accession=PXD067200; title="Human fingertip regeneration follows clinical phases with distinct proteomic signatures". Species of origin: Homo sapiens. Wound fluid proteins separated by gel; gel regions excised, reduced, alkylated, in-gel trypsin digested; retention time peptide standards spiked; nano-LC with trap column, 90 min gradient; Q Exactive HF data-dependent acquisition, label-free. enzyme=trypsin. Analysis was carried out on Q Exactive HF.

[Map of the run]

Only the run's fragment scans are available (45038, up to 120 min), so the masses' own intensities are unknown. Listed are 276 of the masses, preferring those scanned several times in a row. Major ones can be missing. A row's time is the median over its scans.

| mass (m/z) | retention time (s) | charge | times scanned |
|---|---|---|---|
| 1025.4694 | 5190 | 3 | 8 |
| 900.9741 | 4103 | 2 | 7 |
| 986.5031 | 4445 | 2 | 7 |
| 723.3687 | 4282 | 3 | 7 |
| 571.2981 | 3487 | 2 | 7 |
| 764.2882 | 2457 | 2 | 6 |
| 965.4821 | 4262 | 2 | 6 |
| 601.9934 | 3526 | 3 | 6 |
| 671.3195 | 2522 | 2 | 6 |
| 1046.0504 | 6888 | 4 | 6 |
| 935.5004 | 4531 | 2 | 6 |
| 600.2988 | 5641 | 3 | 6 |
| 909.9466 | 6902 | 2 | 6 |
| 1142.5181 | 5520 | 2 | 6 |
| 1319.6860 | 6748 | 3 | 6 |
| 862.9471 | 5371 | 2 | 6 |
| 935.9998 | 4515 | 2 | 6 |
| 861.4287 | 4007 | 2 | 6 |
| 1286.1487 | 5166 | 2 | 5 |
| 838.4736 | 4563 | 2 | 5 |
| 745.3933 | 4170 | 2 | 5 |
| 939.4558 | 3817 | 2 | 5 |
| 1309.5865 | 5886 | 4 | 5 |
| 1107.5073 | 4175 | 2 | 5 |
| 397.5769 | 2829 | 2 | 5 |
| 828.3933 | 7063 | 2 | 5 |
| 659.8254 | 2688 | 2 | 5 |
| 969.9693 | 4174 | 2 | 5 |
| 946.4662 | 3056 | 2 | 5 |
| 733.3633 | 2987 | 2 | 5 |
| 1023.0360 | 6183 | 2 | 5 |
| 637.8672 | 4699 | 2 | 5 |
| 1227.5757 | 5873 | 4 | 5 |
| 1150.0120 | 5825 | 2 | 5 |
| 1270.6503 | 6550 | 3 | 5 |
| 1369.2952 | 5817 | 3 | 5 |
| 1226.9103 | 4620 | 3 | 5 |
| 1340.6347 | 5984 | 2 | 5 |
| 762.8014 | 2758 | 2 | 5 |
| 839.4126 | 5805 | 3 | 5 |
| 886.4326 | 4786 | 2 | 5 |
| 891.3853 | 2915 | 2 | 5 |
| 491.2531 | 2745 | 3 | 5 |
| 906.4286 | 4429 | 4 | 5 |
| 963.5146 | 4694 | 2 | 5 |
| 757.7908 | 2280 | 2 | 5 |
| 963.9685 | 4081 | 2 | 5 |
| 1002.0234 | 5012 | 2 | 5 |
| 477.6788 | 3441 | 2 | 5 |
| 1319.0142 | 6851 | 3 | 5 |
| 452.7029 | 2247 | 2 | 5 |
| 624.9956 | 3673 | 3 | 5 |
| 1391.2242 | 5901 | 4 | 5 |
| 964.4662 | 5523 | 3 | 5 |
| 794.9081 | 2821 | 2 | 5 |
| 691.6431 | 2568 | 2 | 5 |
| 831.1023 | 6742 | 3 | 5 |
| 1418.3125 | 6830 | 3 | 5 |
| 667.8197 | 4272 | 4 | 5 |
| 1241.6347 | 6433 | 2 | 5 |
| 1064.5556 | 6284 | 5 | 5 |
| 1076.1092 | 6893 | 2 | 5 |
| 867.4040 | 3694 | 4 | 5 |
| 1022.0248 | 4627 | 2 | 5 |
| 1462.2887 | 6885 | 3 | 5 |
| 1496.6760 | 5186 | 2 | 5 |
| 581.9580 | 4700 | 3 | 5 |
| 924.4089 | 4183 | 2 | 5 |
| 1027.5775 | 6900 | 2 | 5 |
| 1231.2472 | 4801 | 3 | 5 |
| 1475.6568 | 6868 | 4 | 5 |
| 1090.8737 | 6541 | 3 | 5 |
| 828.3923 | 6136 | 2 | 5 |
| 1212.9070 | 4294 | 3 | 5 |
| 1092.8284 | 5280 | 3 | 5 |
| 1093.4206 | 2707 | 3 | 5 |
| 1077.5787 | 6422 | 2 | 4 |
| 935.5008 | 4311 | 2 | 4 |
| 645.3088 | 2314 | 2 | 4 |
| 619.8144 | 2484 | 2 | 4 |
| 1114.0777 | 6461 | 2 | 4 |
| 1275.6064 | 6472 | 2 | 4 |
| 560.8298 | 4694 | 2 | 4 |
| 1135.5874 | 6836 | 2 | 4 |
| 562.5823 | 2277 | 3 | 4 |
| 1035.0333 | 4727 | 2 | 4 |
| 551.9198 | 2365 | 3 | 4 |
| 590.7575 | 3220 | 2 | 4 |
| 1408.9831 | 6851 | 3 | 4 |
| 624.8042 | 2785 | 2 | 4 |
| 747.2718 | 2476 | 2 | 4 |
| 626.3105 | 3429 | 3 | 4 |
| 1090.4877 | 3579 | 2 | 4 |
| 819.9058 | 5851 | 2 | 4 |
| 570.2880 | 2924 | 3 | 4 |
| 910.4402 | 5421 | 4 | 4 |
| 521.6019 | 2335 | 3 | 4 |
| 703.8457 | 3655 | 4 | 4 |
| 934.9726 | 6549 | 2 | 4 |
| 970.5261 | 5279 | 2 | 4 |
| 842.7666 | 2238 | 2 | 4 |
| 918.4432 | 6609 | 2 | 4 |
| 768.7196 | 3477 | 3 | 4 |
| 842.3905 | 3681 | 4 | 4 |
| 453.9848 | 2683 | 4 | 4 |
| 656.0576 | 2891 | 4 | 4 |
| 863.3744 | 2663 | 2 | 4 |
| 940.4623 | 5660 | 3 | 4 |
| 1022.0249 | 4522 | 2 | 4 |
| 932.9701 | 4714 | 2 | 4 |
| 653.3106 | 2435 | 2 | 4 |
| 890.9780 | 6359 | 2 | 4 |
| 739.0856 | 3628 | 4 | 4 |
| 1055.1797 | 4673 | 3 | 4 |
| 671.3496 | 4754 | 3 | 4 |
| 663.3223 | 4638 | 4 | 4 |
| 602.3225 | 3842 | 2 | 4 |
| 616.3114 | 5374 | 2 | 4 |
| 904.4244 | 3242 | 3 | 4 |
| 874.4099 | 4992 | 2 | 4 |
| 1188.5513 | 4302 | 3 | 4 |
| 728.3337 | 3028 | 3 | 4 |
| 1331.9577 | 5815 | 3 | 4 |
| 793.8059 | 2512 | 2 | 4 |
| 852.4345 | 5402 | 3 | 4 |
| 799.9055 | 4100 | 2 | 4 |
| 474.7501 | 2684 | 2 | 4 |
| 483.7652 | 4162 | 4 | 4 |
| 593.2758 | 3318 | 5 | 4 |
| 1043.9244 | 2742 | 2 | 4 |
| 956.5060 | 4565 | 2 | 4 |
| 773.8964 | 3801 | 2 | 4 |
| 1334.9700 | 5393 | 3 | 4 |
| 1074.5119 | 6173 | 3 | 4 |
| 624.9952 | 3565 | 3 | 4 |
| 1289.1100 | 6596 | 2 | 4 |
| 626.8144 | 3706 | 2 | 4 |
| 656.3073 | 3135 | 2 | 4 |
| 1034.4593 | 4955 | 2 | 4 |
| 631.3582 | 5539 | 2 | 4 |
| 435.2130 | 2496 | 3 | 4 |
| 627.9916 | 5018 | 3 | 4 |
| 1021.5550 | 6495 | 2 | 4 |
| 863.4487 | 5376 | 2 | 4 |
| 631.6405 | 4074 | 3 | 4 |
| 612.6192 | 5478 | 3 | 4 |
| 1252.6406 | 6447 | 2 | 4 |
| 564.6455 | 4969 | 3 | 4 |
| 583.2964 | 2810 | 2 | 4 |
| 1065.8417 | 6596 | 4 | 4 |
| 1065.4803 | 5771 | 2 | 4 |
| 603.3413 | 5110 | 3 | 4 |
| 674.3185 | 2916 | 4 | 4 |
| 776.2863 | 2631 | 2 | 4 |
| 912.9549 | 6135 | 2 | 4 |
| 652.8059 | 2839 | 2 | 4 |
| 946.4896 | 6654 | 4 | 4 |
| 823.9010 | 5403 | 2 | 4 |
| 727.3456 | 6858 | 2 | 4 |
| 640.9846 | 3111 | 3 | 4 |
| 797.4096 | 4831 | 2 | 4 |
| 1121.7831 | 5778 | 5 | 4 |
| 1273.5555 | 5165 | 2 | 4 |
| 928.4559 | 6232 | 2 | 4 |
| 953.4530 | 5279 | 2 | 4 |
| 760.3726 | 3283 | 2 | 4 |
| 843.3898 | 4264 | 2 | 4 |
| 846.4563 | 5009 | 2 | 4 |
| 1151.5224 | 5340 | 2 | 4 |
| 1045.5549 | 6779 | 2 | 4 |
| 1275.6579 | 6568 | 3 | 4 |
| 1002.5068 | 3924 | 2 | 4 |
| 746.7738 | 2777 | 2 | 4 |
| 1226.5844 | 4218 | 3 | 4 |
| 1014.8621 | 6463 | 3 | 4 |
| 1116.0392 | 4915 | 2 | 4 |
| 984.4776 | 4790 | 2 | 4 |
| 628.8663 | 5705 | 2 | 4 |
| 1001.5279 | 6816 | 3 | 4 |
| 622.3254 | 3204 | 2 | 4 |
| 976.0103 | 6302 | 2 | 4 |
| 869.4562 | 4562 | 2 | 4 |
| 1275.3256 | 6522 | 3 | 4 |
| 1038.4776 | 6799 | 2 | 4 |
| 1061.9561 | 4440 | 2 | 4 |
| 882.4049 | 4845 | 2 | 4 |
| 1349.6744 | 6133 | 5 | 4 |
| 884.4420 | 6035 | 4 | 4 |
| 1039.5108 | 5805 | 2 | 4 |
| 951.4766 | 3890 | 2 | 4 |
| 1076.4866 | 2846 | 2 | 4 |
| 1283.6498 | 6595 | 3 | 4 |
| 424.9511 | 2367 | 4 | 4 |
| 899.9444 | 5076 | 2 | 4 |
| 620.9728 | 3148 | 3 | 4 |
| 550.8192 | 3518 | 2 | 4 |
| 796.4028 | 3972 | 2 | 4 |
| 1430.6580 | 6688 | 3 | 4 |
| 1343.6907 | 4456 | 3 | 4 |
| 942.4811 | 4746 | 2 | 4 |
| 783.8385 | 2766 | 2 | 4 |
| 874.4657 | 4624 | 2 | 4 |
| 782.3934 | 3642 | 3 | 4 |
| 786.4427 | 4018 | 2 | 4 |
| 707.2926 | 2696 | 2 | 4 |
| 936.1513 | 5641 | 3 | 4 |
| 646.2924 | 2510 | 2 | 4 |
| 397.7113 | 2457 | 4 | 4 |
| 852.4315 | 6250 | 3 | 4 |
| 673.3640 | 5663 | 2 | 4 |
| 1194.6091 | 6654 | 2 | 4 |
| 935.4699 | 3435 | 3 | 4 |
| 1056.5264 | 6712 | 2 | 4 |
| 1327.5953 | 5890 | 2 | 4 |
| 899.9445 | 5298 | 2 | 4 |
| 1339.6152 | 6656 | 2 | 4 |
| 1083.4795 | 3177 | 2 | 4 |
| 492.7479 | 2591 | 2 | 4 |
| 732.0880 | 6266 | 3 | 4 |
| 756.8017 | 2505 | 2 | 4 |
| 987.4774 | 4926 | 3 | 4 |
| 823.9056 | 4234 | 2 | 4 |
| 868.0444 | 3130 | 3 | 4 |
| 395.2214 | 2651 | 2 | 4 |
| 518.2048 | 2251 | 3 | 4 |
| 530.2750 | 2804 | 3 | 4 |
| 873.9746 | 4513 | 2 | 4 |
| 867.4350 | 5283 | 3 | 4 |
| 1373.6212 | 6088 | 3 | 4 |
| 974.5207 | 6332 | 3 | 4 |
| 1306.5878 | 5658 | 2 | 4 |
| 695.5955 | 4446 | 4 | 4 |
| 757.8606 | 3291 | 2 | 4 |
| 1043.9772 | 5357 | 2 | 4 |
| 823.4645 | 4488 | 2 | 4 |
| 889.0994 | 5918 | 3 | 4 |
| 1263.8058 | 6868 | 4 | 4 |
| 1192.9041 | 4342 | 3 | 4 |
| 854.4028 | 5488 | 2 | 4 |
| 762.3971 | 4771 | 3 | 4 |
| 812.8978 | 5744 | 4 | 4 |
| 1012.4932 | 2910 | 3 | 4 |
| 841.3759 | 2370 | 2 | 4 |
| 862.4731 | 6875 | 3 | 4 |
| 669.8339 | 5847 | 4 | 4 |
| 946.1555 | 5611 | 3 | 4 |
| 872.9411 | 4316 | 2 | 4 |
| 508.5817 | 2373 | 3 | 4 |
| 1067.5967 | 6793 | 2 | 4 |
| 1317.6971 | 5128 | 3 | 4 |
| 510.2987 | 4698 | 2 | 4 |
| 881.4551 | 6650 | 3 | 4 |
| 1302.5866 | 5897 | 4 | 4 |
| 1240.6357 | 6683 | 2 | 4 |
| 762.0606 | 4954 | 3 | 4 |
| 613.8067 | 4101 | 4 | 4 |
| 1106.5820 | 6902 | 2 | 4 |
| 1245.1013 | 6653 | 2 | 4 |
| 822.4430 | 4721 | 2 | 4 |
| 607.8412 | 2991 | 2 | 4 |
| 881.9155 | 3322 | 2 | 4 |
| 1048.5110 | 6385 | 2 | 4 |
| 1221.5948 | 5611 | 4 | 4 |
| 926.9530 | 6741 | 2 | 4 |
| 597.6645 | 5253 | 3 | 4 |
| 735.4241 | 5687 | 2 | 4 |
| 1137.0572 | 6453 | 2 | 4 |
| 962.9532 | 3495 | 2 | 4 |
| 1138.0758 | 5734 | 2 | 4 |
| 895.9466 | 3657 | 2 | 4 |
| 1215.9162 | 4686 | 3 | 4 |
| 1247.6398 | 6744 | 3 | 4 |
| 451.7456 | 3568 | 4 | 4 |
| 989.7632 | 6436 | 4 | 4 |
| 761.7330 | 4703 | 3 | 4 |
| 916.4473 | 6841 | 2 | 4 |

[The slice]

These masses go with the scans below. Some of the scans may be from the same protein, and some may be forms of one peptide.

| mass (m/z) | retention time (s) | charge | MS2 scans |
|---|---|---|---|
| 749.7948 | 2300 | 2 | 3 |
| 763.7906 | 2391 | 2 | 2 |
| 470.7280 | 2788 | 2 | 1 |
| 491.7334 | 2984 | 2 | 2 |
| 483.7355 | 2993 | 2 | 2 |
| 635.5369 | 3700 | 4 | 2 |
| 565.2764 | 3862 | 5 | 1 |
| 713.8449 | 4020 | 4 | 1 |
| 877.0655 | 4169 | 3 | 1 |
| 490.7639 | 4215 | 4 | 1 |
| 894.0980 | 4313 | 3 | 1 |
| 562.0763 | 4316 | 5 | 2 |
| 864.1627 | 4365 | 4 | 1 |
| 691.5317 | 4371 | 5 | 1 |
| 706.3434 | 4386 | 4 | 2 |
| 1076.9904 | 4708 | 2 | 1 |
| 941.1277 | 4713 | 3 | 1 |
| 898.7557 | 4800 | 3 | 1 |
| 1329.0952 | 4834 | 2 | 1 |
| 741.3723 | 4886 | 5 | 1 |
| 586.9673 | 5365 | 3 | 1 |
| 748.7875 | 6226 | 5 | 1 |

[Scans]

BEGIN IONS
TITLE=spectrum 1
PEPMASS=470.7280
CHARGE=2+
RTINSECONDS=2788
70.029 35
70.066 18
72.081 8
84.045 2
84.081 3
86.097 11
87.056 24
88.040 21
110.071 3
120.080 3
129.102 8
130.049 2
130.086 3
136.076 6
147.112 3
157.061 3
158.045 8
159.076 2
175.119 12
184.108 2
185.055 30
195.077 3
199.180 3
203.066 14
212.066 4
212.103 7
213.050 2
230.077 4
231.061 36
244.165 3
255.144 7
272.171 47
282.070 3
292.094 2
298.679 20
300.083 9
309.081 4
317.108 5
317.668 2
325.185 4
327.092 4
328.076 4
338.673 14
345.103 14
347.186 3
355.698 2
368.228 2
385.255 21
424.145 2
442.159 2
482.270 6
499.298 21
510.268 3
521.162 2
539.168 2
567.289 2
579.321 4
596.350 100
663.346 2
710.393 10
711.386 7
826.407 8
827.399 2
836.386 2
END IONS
Peak identities: imm(P) 70.066; imm(L/I) 86.097; imm(N) 87.056; a1 88.040; y1 175.119; internal NP-CO 184.108; a2 203.066; internal NP 212.103; b2-H2O 213.050; internal DN 230.077; b2 231.061; y2-NH3 255.144; y2 272.171; y5^2 298.679; a3 317.108; internal PNL 325.185; b3-H2O 327.092; b3-NH3 328.076; b3 345.103; y6-NH3^2 347.186; y6^2 355.698; y3-NH3 368.228; y3 385.255; b4-H2O 424.145; b4 442.159; y4-NH3 482.270; y4 499.298; b5-NH3 539.168; y5-NH3 579.321; y5 596.350; y6 710.393
Candidate sequences:
- DDNPNLPR (near certain)

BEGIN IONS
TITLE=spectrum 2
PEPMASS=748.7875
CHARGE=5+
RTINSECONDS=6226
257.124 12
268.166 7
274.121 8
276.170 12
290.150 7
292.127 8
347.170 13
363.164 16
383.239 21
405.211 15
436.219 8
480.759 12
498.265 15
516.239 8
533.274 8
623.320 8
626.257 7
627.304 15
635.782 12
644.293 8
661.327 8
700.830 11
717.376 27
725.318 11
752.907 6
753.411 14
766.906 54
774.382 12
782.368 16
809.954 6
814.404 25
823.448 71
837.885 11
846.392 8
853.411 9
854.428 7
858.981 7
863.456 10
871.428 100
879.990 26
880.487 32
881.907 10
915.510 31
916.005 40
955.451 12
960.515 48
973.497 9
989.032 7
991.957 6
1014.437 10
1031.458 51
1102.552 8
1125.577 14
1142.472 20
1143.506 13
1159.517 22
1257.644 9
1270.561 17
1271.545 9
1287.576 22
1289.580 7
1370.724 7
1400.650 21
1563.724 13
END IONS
Peak identities: internal QQ 257.124; b2 276.170; internal AFA 290.150; internal QY 292.127; internal FAQ 347.170; internal AQY 363.164; y3 383.239; internal QYL 405.211; y7^2 436.219; y4 498.265; y8^2 516.239; internal QYLQ 533.274; internal PFEDH 626.257; y5 627.304; y10-NH3^2 635.782; y10^2 644.293; b11^2 661.327; y11^2 700.830; y6 774.382; y12^2 782.368; y13-NH3^2 837.885; y13^2 846.392; y7-H2O 853.411; y7 871.428; b15^2 880.487; y14^2 881.907; b16^2 916.005; y15^2 955.451; y8-NH3 1014.437; y8 1031.458; y9-NH3 1142.472; y9 1159.517; y10-NH3 1270.561; y10 1287.576; y11 1400.650; y12 1563.724
Candidate sequences:
- FKDLGEENFK[+42.0106]ALVLIAFAQYLQQC[+57.0215]PFEDHVK (toss-up)
- FK[+42.0106]DLGEENFKALVLIAFAQYLQQC[+57.0215]PFEDHVK (long shot)
- [+42.0106]-FKDLGEENFKALVLIAFAQYLQQC[+57.0215]PFEDHVK (long shot)
The site of the modification is ambiguous.

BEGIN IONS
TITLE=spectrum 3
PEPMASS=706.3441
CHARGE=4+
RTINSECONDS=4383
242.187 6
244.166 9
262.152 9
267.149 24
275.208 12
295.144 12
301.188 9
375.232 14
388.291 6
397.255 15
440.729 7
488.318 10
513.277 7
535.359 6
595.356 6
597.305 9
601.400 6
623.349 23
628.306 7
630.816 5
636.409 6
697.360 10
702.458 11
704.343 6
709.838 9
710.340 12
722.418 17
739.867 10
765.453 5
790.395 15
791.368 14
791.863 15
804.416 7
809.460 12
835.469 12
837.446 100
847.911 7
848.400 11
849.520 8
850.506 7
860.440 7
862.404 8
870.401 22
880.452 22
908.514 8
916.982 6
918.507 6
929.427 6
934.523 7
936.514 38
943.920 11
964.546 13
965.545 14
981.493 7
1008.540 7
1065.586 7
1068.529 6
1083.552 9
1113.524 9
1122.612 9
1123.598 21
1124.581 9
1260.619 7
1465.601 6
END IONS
Peak identities: internal LK 242.187; y2 275.208; y3 388.291; b3 397.255; y4 535.359; a5 595.356; b5 623.349; y10^2 630.816; y5 636.409; y11^2 704.343; b6 722.418; y12^2 739.867; y6 765.453; y13^2 790.395; b7 837.446; y14^2 870.401; a8 908.514; b8-H2O 918.507; b8 936.514; y15^2 943.920; y8 1008.540; b9 1083.552; y10 1260.619
Candidate sequences:
- [+27.9949]-LVRPEVDVM[+15.9949]C[+57.0215]TAFHDNEETFLKK (very likely)

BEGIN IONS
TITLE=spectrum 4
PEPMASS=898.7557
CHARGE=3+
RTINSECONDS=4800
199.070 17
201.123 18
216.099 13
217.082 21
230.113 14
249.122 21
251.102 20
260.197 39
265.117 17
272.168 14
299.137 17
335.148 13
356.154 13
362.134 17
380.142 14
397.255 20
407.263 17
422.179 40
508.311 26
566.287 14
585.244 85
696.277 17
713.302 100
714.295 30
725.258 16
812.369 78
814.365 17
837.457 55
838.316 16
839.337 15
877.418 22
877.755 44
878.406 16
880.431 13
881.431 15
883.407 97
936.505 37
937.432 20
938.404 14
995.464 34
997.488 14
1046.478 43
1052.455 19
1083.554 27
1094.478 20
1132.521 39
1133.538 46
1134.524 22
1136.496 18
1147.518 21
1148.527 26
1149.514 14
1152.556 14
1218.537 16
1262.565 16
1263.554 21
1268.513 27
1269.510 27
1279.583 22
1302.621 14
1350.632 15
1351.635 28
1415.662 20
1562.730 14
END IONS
Relative to scan 3, the neutral mass is about 128.10 Da lighter. The peaks in common include that scan's b3, b7, b8 and b9. Shifted by that mass: scan 3's y3 to 260.197 (y2 here), y4 to 407.263 (y3 here), y5 to 508.311 (y4 here), y8 to 880.431 (y7 here), y10 to 1132.521 (y9 here).
Peak identities: y2 260.197; internal DVM[+15.9949] 362.134; b3 397.255; y3 407.263; y4 508.311; b7 837.457; p-CH4SO^3 877.418; p-CH4SO^3 M+1 877.755; y7 880.431; y7 M+1 881.431; b8 936.505; y8 995.464; b9 1083.554; y9 1132.521; y19^2 1149.514; y20-H2O^2 1218.537; y10-NH3 1262.565; y10 1279.583; y11 1350.632; b12 1415.662; b13 1562.730
Candidate sequences:
- [+27.9949]-LVRPEVDVM[+15.9949]C[+57.0215]TAFHDNEETFLK (likely)

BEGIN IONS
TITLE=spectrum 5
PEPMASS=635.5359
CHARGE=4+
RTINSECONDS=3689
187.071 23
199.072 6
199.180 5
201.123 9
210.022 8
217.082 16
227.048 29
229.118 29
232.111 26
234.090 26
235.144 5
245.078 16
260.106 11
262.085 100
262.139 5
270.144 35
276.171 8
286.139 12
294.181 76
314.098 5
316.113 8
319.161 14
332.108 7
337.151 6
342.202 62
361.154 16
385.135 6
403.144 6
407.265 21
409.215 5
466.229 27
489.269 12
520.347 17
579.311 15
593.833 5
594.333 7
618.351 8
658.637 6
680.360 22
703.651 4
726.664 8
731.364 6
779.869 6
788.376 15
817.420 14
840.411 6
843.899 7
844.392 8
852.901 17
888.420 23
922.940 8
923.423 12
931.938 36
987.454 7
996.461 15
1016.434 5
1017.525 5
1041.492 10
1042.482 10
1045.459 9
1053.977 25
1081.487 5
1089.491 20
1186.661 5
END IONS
Peak identities: a2 234.090; b2 262.085; y2 262.139; internal VAD 286.139; internal DES-H2O 314.098; internal ADE 316.113; y3 319.161; internal DES 332.108; b3 361.154; internal ADES 403.144; y7^2 409.215; y4 466.229; y5 579.311; y6 680.360; y13-H2O^2 779.869; y7 817.420; y14-H2O^2 844.392; y16-H2O^2 923.423; y18-H2O^2 1045.459
Candidate sequences:
- TC[+57.0215]VADESAENC[+57.0215]DK[+42.0106]SLHTLFGDK (long shot)

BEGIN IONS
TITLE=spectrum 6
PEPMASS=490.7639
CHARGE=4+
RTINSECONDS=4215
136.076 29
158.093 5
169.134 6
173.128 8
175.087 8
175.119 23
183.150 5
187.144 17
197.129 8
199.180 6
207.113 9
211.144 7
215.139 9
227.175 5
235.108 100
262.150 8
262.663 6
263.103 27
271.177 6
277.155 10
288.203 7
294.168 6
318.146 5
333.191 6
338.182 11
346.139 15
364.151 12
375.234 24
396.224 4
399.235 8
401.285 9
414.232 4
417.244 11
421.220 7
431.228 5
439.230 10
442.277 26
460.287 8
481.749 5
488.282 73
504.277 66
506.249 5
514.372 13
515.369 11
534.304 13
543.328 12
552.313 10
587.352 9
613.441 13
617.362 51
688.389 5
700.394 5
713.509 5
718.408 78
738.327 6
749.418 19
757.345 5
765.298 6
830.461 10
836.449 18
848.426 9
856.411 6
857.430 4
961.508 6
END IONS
Peak identities: y1-NH3 158.093; a2 173.128; y1 175.119; y2-NH3 271.177; y2 288.203; b3 338.182; y3-H2O 399.235; internal GDKL 414.232; y3 417.244; y11^3 421.220; b4 439.230; y4 488.282; b5-H2O 534.304; b5 552.313; y5 587.352; y6 688.389; y7 848.426; y8 961.508
Candidate sequences:
- SLHTLFGDKLC[+57.0215]TVAT[+27.9949]LR (very likely)

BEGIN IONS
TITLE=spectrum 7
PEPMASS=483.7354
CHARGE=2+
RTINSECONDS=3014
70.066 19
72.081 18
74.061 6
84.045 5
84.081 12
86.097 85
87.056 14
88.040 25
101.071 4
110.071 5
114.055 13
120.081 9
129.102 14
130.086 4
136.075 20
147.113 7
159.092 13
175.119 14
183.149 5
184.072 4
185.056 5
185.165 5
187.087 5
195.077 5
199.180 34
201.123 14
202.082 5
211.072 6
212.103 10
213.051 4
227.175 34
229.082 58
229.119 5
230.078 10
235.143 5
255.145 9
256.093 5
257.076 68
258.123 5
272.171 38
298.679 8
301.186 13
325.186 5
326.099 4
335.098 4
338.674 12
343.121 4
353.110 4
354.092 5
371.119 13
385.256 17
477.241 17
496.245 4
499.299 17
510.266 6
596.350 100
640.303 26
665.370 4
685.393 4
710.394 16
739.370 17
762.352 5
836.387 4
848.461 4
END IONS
Compared with scan 1, the neutral mass is about 26.01 Da heavier. The peaks in common include scan 1's y1, y2, y3, y4, y5, y5^2 and y6. Moved by the same mass: that scan's b2 to 257.076, b3 to 371.119.
Peak identities: imm(P) 70.066; imm(L/I) 86.097; imm(N) 87.056; imm(D) 88.040; a1 114.055; y1 175.119; internal DN-CO 202.082; internal NP 212.103; a2 229.082; internal DN 230.078; y2-NH3 255.145; b2 257.076; y2 272.171; y5^2 298.679; internal PNL 325.186; a3 343.121; b3-H2O 353.110; b3-NH3 354.092; b3 371.119; y3 385.256; y4 499.299; y5 596.350; y6 710.394
Candidate sequences:
- [+26.0157]-DDNPNLPR (likely)

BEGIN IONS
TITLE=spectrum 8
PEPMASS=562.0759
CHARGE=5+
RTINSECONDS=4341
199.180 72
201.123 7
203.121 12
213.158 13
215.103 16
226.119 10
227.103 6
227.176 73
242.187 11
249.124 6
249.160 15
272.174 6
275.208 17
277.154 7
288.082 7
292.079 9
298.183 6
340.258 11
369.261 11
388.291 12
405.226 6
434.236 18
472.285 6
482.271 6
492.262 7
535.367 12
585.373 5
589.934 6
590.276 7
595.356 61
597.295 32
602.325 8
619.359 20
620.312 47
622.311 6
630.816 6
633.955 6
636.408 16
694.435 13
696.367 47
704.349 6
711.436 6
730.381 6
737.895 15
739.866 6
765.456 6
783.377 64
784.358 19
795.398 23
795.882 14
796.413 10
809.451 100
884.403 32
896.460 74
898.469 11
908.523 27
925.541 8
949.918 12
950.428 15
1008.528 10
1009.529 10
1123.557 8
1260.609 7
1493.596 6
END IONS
Relative to scan 3, this peptide measures about 16.00 Da lighter. Shared peaks include that scan's y4, y5, y6, y8, y10, y10^2, y11^2 and y12^2.
Peak identities: b2 213.158; y2 275.208; b5^2 298.183; b3 369.261; y3 388.291; b7^2 405.226; internal VRPE 482.271; y4 535.367; y14^3 589.934; b5 595.356; y10-NH3^2 622.311; y10^2 630.816; y5 636.408; b6 694.435; y11^2 704.349; y12^2 739.866; y6 765.456; y13-H2O^2 795.398; y13-NH3^2 795.882; b7 809.451; y14^2 884.403; b8 908.523; y15^2 949.918; y15^2 M+1 950.428; y8 1008.528; y8 M+1 1009.529; y9 1123.557; y10 1260.609
Candidate sequences:
- LVRPEVDVMC[+57.0215]T[+27.9949]AFHDNEETFLKK (very likely)

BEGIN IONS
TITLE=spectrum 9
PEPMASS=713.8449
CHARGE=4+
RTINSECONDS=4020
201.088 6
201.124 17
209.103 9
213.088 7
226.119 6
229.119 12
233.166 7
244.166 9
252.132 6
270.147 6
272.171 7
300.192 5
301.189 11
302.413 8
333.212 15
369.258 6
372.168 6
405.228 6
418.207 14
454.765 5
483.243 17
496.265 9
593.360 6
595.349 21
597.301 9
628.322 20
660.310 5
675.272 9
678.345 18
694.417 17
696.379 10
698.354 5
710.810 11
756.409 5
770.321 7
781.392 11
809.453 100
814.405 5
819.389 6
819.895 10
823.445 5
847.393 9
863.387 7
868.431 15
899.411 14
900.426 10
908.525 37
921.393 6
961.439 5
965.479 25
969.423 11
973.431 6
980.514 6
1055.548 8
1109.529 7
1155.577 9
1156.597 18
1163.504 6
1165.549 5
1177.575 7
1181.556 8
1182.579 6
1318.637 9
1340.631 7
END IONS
Compared with scan 8, this peptide measures about 46.01 Da heavier. The peaks in common include that scan's b3, b5, b7, b7^2 and b8.
Peak identities: y2 333.212; b3 369.258; b7^2 405.228; b8^2 454.765; y4 593.360; b5 595.349; b6 694.417; b7 809.453; y13^2 819.389; y13^2 M+1 819.895; y6 823.445; y14^2 899.411; b8 908.525; b9 1055.548; y9 1181.556; y10 1318.637
Candidate sequences:
- LVRPEVDVM[+15.9949]C[+57.0215]TAFHDNEETFLK[+58.0055]K (likely)
- LVRPEVDVM[+15.9949]C[+57.0215]TAFHDNEETFLKK[+58.0055] (long shot)
The site of the modification is ambiguous.

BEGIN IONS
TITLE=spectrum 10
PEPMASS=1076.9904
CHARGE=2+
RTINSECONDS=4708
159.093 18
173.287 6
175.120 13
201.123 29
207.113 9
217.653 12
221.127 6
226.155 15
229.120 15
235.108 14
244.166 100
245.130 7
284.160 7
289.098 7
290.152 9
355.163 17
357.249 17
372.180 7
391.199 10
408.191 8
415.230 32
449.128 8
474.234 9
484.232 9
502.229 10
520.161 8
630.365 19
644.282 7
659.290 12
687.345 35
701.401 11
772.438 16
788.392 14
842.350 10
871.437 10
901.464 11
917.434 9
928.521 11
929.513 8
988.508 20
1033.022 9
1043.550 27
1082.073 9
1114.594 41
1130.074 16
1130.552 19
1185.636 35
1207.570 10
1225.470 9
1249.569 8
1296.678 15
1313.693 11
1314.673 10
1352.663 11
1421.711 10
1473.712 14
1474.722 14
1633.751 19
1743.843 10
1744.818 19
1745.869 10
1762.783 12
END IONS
Peak identities: y2-H2O 226.155; y2 244.166; internal C[+57.0215]Q 289.098; b3 290.152; y3 357.249; b4 391.199; internal C[+57.0215]C[+57.0215]Q 449.128; b5-H2O 502.229; internal C[+57.0215]C[+57.0215]QA 520.161; y5 630.365; y6 701.401; y7 772.438; y8 928.521; y9 1043.550; y10 1114.594; y11 1185.636; b11 1225.470; y12-NH3 1296.678; y12 1313.693; y13 1473.712; y13 M+1 1474.722; y14 1633.751; y15 1762.783
Candidate sequences:
- AAFTEC[+57.0215]C[+57.0215]QAADK[+27.9949]AAC[+57.0215]LLPK (very likely)

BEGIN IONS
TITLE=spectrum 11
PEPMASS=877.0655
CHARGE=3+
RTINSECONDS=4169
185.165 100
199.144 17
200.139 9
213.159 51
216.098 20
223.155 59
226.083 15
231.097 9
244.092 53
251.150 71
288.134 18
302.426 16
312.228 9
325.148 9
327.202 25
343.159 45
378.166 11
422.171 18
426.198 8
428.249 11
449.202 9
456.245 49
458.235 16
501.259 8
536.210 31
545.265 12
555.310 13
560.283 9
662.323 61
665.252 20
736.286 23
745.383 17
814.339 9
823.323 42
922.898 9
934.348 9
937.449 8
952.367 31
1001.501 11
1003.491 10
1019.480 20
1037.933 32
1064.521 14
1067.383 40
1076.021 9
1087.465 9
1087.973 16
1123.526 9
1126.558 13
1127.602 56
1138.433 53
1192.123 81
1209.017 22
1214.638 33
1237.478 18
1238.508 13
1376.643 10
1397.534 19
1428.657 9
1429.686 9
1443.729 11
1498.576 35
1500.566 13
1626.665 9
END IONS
Peak identities: a2 185.165; internal AK 200.139; b2 213.159; internal NE-CO 216.098; internal NE-H2O 226.083; internal TE 231.097; internal NE 244.092; internal VNE-H2O 325.148; b3 327.202; internal VNE 343.159; internal TEF 378.166; y3 422.171; a4 428.249; internal TEFA 449.202; b4 456.245; y4 536.210; b5 555.310; y5 665.252; y6 736.286; y7 823.323; y16^2 922.898; y8-H2O 934.348; y8 952.367; b9 1003.491; y18^2 1037.933; y9 1067.383; y19^2 1087.465; y19^2 M+1 1087.973; y10 1138.433; y21^2 1209.017; b11-H2O 1214.638; y11 1237.478; y12 1397.534; y13 1498.576; y14 1626.665
Candidate sequences:
- LVNEVTEFAKTC[+57.0215]VADESAENC[+57.0215]DK (near certain)

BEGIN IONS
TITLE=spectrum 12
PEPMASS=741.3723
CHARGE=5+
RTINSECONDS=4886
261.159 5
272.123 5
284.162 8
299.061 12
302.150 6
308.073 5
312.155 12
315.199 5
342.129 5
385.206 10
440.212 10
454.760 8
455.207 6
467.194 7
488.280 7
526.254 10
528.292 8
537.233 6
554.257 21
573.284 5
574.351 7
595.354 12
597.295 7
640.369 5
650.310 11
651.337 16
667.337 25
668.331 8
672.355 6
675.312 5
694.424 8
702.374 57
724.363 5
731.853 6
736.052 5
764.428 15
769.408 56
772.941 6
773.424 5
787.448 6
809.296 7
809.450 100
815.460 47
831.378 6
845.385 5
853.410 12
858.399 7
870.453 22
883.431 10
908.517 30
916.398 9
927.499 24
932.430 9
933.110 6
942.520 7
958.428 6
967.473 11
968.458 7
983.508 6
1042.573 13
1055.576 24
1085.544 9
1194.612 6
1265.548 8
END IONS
Compared with scan 8, this peptide measures about 896.48 Da heavier. The peaks in common include scan 8's b5, b6, b7 and b8.
Peak identities: b8^2 454.760; y4 488.280; b9^2 528.292; b5 595.354; y10-NH3^2 640.369; b11-NH3^2 650.310; y5 651.337; b6 694.424; y6 764.428; y12^2 772.941; b7 809.450; b22^3 883.431; b8 908.517; y7 927.499; y22^3 932.430
Candidate sequences:
- LVRPEVDVM[+15.9949]C[+57.0215]TAFHDNEETFLKKYLYEIAR (very likely)

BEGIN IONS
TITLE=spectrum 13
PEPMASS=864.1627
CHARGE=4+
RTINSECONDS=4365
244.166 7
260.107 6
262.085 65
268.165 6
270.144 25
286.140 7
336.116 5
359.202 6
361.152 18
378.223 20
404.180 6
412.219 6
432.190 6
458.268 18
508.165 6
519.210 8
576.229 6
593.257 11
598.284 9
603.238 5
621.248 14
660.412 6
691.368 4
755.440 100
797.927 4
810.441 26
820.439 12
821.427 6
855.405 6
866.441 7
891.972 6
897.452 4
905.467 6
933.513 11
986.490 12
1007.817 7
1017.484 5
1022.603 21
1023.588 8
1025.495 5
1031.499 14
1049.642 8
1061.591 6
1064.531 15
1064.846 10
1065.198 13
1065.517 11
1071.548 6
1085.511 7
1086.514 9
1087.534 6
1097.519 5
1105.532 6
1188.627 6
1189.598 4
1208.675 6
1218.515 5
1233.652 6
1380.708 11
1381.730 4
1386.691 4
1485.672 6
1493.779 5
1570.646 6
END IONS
Peak identities: b2 262.085; internal VAD 286.140; b3 361.152; b4 432.190; y6 660.412; y14^2 797.927; y7 820.439; y8 933.513; y28^3 1064.846; y11 1233.652; y12 1380.708
Candidate sequences:
- TC[+57.0215]VADESAENC[+57.0215]DK[+42.0106]SLHTLFGDKLC[+57.0215]TVATLR (long shot)

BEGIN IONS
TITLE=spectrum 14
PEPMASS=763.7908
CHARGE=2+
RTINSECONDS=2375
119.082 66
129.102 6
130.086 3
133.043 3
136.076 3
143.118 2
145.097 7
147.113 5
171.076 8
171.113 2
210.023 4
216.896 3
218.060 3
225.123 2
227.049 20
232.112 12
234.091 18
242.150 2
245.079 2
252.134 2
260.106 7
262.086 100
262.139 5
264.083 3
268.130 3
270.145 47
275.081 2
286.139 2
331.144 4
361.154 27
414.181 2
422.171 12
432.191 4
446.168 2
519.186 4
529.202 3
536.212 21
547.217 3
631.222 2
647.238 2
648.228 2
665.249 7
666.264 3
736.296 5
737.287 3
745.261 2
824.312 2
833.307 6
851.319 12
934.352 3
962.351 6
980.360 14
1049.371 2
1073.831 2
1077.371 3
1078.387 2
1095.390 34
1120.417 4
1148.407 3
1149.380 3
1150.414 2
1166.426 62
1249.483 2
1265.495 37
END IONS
Relative to scan 11, the neutral mass is about 1102.61 Da lighter. Shared peaks include that scan's y3, y4, y5 and y6.
Peak identities: y1-H2O 129.102; y1-NH3 130.086; imm(C(cam)) 133.043; internal VA-CO 143.118; y1 147.113; internal VA 171.113; internal C[+57.0215]V-CO 232.112; a2 234.091; internal DE 245.079; internal C[+57.0215]V 260.106; b2 262.086; y2 262.139; internal NC[+57.0215] 275.081; internal VAD 286.139; internal C[+57.0215]VA 331.144; b3 361.154; b4-H2O 414.181; y3 422.171; b4 432.191; internal C[+57.0215]VAD 446.168; y4-NH3 519.186; b5-H2O 529.202; y4 536.212; b5 547.217; y5-NH3 648.228; y5 665.249; y6 736.296; y7-H2O 833.307; y7 851.319; y8-H2O 962.351; y8 980.360; y9-H2O 1077.371; y9 1095.390; y10-H2O 1148.407; y10 1166.426; y11 1265.495
Candidate sequences:
- TC[+57.0215]VADES[+27.9949]AENC[+57.0215]DK (very likely)

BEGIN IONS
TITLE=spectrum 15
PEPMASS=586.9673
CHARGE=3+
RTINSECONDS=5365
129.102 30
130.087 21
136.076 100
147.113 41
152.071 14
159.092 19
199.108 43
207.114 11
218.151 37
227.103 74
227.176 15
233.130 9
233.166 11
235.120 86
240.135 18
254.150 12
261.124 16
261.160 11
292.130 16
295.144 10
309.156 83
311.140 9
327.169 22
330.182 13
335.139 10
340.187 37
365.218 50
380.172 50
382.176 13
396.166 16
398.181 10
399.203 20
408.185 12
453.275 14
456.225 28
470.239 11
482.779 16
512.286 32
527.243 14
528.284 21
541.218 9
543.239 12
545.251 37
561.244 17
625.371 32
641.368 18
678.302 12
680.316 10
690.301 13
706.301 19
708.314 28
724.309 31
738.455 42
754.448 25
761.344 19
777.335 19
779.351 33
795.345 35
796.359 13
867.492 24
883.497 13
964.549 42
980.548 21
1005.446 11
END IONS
Peak identities: nothing assigned
Candidate sequences: no peptide assigned

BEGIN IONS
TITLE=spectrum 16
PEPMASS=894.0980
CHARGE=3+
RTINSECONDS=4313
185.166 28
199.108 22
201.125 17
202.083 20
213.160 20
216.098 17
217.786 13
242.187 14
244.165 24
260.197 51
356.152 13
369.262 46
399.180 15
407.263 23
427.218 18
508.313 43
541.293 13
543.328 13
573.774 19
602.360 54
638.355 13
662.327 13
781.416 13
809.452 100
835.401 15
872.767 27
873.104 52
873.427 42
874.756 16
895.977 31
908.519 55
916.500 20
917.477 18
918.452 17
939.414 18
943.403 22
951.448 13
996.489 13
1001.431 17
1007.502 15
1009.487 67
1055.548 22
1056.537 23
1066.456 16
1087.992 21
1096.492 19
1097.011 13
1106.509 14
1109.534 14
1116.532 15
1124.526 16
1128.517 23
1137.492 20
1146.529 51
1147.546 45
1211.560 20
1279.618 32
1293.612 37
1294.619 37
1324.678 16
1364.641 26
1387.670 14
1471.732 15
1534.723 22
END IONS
Peak identities: nothing assigned
Candidate sequences: unassigned

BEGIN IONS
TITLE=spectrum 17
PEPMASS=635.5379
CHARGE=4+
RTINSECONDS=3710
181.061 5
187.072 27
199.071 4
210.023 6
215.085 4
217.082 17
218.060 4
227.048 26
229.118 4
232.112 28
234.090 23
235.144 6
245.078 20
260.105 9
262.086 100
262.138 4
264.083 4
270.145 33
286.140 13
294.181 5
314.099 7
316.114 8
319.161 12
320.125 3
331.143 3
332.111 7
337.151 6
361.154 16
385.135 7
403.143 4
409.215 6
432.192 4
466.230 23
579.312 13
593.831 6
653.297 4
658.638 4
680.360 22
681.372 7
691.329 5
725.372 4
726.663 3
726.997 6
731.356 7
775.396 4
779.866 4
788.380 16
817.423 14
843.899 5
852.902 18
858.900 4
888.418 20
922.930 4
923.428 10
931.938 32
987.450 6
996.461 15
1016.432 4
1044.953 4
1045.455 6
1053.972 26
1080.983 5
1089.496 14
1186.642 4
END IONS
Peak identities: a2 234.090; b2 262.086; y2 262.138; internal VAD 286.140; internal DES-H2O 314.099; internal ADE 316.114; y3 319.161; internal FGD 320.125; internal C[+57.0215]VA 331.143; internal DES 332.111; b3 361.154; internal ADES 403.143; y7^2 409.215; b4 432.192; y4 466.230; y5 579.312; y6 680.360; y19^3 726.997; y7 817.423; y19-H2O^2 1080.983
Candidate sequences:
- TC[+57.0215]VADESAENC[+57.0215]DK[+42.0470]SLHTLFGDK (long shot)

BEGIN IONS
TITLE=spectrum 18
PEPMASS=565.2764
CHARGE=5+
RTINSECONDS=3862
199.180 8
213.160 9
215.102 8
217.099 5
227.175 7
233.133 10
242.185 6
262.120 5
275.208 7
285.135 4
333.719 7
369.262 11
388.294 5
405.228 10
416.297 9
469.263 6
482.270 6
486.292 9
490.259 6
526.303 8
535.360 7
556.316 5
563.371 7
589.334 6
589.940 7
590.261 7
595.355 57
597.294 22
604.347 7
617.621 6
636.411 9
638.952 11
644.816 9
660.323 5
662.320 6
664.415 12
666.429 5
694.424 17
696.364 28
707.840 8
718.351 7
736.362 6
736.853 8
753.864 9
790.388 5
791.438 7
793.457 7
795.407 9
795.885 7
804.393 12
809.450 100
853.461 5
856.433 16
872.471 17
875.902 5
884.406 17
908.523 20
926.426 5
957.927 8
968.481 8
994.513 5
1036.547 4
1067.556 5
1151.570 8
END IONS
The same neutral mass as scan 3, at another charge, but 9 min earlier. A modification may sit on another residue here, which would move the fragments between the two sites. The peaks in common include scan 3's y2, y3 and y4.
Peak identities: b2 213.160; internal VD 215.102; internal LK 242.185; y2 275.208; internal FH 285.135; b3 369.262; y3 388.294; b7^2 405.228; internal VRPE 482.270; y4 535.360; y14^3 589.940; b5 595.355; y15^3 638.952; y10^2 644.816; y5 664.415; a6 666.429; b6 694.424; y11^2 718.351; y12^2 753.864; b7-H2O 791.438; y6 793.457; y13-NH3^2 795.885; y13^2 804.393; b7 809.450; y14-NH3^2 875.902; y14^2 884.406; b8 908.523; y15^2 957.927; y8 1036.547; y9 1151.570
Candidate sequences:
- LVRPEVDVM[+15.9949]C[+57.0215]TAFHDNEET[+27.9949]FLKK (likely)

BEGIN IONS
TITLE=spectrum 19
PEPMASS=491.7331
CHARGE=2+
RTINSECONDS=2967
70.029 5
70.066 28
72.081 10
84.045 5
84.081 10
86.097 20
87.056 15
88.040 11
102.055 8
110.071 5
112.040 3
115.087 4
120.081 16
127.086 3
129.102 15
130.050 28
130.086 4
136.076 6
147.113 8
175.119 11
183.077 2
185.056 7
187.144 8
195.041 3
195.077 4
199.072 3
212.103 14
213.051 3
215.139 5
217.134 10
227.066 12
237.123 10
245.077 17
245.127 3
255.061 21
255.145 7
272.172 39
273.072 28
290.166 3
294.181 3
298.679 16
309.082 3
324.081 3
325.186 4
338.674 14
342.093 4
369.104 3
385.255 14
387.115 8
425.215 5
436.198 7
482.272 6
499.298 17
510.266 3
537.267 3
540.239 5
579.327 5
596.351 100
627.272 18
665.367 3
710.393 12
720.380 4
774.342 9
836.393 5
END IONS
Against scan 1, the neutral mass is about 42.01 Da heavier. Shared peaks include that scan's y1, y2, y3, y4, y5, y5^2 and y6. Moved by the same mass: that scan's b2 to 273.072, b3 to 387.115.
Peak identities: imm(P) 70.066; imm(L/I) 86.097; imm(N) 87.056; imm(D) 88.040; a1 130.050; y1 175.119; internal NP 212.103; a2 245.077; b2-H2O 255.061; y2-NH3 255.145; y2 272.172; b2 273.072; y5-NH3^2 290.166; y5^2 298.679; internal PNL 325.186; b3-H2O 369.104; y3 385.255; b3 387.115; y4-NH3 482.272; y4 499.298; y5-NH3 579.327; y5 596.351; y6 710.393
Candidate sequences:
- [+42.0106]-DDNPNLPR (very likely)

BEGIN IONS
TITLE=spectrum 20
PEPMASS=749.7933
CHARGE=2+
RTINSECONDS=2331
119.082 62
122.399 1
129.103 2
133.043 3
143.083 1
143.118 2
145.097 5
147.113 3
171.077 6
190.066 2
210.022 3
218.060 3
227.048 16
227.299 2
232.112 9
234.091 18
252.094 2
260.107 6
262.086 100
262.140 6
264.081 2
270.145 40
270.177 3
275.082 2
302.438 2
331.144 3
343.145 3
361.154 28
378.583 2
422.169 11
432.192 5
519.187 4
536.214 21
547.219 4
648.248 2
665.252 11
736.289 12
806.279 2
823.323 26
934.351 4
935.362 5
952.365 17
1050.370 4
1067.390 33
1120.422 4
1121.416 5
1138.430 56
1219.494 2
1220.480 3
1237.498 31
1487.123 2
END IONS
Relative to scan 14, this peptide measures about 27.99 Da lighter. Recurring here: scan 14's b4, b5, y1, y2, y3, y4, y5 and y6. Moved by the same mass: that scan's y7 to 823.323, y8 to 952.365, y9 to 1067.390, y10 to 1138.430, y11 to 1237.498.
Peak identities: y1-H2O 129.103; imm(C(cam)) 133.043; y1 147.113; internal C[+57.0215]V-CO 232.112; a2 234.091; internal C[+57.0215]V 260.107; b2 262.086; y2 262.140; internal NC[+57.0215] 275.082; internal C[+57.0215]VA 331.144; b3-H2O 343.145; b3 361.154; y3 422.169; b4 432.192; y4-NH3 519.187; y4 536.214; b5 547.219; y5 665.252; y6 736.289; y7 823.323; y8-H2O 934.351; y8-H2O M+1 935.362; y8 952.365; y9-NH3 1050.370; y9 1067.390; y10-H2O 1120.422; y10-NH3 1121.416; y10 1138.430; y11-H2O 1219.494; y11-NH3 1220.480; y11 1237.498
Candidate sequences:
- TC[+57.0215]VADESAENC[+57.0215]DK (near certain)

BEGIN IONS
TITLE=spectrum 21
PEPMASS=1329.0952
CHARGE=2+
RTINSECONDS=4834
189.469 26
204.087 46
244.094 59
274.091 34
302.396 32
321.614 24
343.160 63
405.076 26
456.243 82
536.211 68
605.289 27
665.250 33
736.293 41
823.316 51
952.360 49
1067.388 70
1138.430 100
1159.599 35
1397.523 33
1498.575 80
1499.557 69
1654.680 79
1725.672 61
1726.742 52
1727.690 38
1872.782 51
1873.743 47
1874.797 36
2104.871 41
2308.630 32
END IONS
Relative to scan 11, this peptide measures about 28.00 Da heavier. The peaks in common include scan 11's y5, y6, y7, y8, y9, y10, y12 and y13. Moved by the same mass: scan 11's y14 to 1654.680.
Peak identities: internal NE 244.094; internal VNE 343.160; b4 456.243; y4 536.211; y5 665.250; y6 736.293; y7 823.316; y8 952.360; y9 1067.388; y10 1138.430; b10 1159.599; y12 1397.523; y13 1498.575; y14 1654.680; y15 1725.672; y16 1872.782
Candidate sequences:
- LVNEVTEFAK[+27.9949]TC[+57.0215]VADESAENC[+57.0215]DK (very likely)

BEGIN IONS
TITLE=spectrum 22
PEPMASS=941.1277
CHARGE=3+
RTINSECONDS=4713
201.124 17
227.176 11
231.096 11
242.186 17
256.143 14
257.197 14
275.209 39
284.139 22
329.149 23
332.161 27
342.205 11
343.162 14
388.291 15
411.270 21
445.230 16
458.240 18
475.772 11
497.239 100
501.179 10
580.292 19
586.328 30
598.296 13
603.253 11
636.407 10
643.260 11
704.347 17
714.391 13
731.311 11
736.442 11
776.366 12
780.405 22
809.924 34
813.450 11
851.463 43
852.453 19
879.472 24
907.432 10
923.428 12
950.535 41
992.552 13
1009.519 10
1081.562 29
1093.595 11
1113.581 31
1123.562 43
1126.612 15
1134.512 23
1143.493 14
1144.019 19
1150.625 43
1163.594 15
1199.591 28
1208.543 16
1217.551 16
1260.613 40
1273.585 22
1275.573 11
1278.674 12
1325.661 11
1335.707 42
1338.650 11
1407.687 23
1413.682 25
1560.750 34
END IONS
Peak identities: nothing assigned
Candidate sequences: unknown

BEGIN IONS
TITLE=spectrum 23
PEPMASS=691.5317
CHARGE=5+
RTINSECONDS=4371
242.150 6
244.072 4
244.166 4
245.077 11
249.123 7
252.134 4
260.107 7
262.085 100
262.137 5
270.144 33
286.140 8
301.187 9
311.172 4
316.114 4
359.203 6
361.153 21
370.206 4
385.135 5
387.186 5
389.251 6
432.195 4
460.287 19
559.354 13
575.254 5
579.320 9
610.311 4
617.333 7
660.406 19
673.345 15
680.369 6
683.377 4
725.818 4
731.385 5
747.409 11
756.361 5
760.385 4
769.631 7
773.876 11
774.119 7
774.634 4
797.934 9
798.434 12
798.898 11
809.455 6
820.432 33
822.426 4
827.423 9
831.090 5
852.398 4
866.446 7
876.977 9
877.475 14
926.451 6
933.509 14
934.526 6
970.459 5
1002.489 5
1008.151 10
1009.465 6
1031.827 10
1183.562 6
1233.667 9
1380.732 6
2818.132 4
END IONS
Peak identities: b2-H2O 244.072; internal DE 245.077; internal C[+57.0215]V 260.107; b2 262.085; internal DK[+42.0106] 286.140; internal ADE 316.114; b3 361.153; y3 389.251; b4 432.195; y4 460.287; y5 559.354; y11^2 617.333; y6 660.406; y13^2 747.409; y14^2 797.934; y14^2 M+1 798.434; y7 820.432; y21^3 831.090; y8 933.509; y26^3 1008.151; y27^3 1031.827; y11 1233.667; y12 1380.732
Candidate sequences:
- TC[+57.0215]VADESAENC[+57.0215]DK[+42.0106]SLHTLFGDKLC[+57.0215]TVATLR (long shot)

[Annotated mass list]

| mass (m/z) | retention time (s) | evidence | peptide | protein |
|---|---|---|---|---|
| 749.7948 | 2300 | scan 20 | TC[+57.0215]VADESAENC[+57.0215]DK | ALB |
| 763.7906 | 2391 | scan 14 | TC[+57.0215]VADES[+27.9949]AENC[+57.0215]DK | ALB |
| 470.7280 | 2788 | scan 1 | DDNPNLPR | ALB |
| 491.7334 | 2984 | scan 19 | [+42.0106]-DDNPNLPR | ALB |
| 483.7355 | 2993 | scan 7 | [+26.0157]-DDNPNLPR (uncertain) | ALB, if the peptide is right |
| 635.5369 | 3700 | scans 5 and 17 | TC[+57.0215]VADESAENC[+57.0215]DK[+42.0106]SLHTLFGDK (only a guess) | ALB, if the peptide is right |
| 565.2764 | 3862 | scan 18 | LVRPEVDVM[+15.9949]C[+57.0215]TAFHDNEET[+27.9949]FLKK (uncertain) | ALB, if the peptide is right |
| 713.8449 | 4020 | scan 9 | LVRPEVDVM[+15.9949]C[+57.0215]TAFHDNEETFLK[+58.0055]K (uncertain) | ALB, if the peptide is right |
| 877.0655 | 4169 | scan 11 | LVNEVTEFAKTC[+57.0215]VADESAENC[+57.0215]DK | ALB |
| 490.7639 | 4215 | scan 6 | SLHTLFGDKLC[+57.0215]TVAT[+27.9949]LR | ALB |
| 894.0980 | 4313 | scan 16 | unknown | - |
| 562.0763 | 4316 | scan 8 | LVRPEVDVMC[+57.0215]T[+27.9949]AFHDNEETFLKK | ALB |
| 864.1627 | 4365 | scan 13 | TC[+57.0215]VADESAENC[+57.0215]DK[+42.0106]SLHTLFGDKLC[+57.0215]TVATLR (only a guess) | ALB, if the peptide is right |
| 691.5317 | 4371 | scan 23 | TC[+57.0215]VADESAENC[+57.0215]DK[+42.0106]SLHTLFGDKLC[+57.0215]TVATLR (only a guess) | ALB, if the peptide is right |
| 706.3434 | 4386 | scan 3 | [+27.9949]-LVRPEVDVM[+15.9949]C[+57.0215]TAFHDNEETFLKK | ALB |
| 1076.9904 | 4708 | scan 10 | AAFTEC[+57.0215]C[+57.0215]QAADK[+27.9949]AAC[+57.0215]LLPK | ALB |
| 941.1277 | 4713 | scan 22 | unknown | - |
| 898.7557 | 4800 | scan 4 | [+27.9949]-LVRPEVDVM[+15.9949]C[+57.0215]TAFHDNEETFLK (uncertain) | ALB, if the peptide is right |
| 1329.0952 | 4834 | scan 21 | LVNEVTEFAK[+27.9949]TC[+57.0215]VADESAENC[+57.0215]DK | ALB |
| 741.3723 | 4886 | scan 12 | LVRPEVDVM[+15.9949]C[+57.0215]TAFHDNEETFLKKYLYEIAR | ALB |
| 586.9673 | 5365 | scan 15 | unknown | - |
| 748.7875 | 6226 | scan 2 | FKDLGEENFK[+42.0106]ALVLIAFAQYLQQC[+57.0215]PFEDHVK (site uncertain) | ALB |

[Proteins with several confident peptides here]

- Scans 1, 2, 3, 6, 8, 10, 11, 12, 14, 19, 20 and 21: 8 peptides of Albumin (ALB, P02768). These scans cover residues 35-105, 131-168 and 187-205 of its 609 residues. Scans 4, 5, 7, 9, 13, 17, 18 and 23 may belong here too.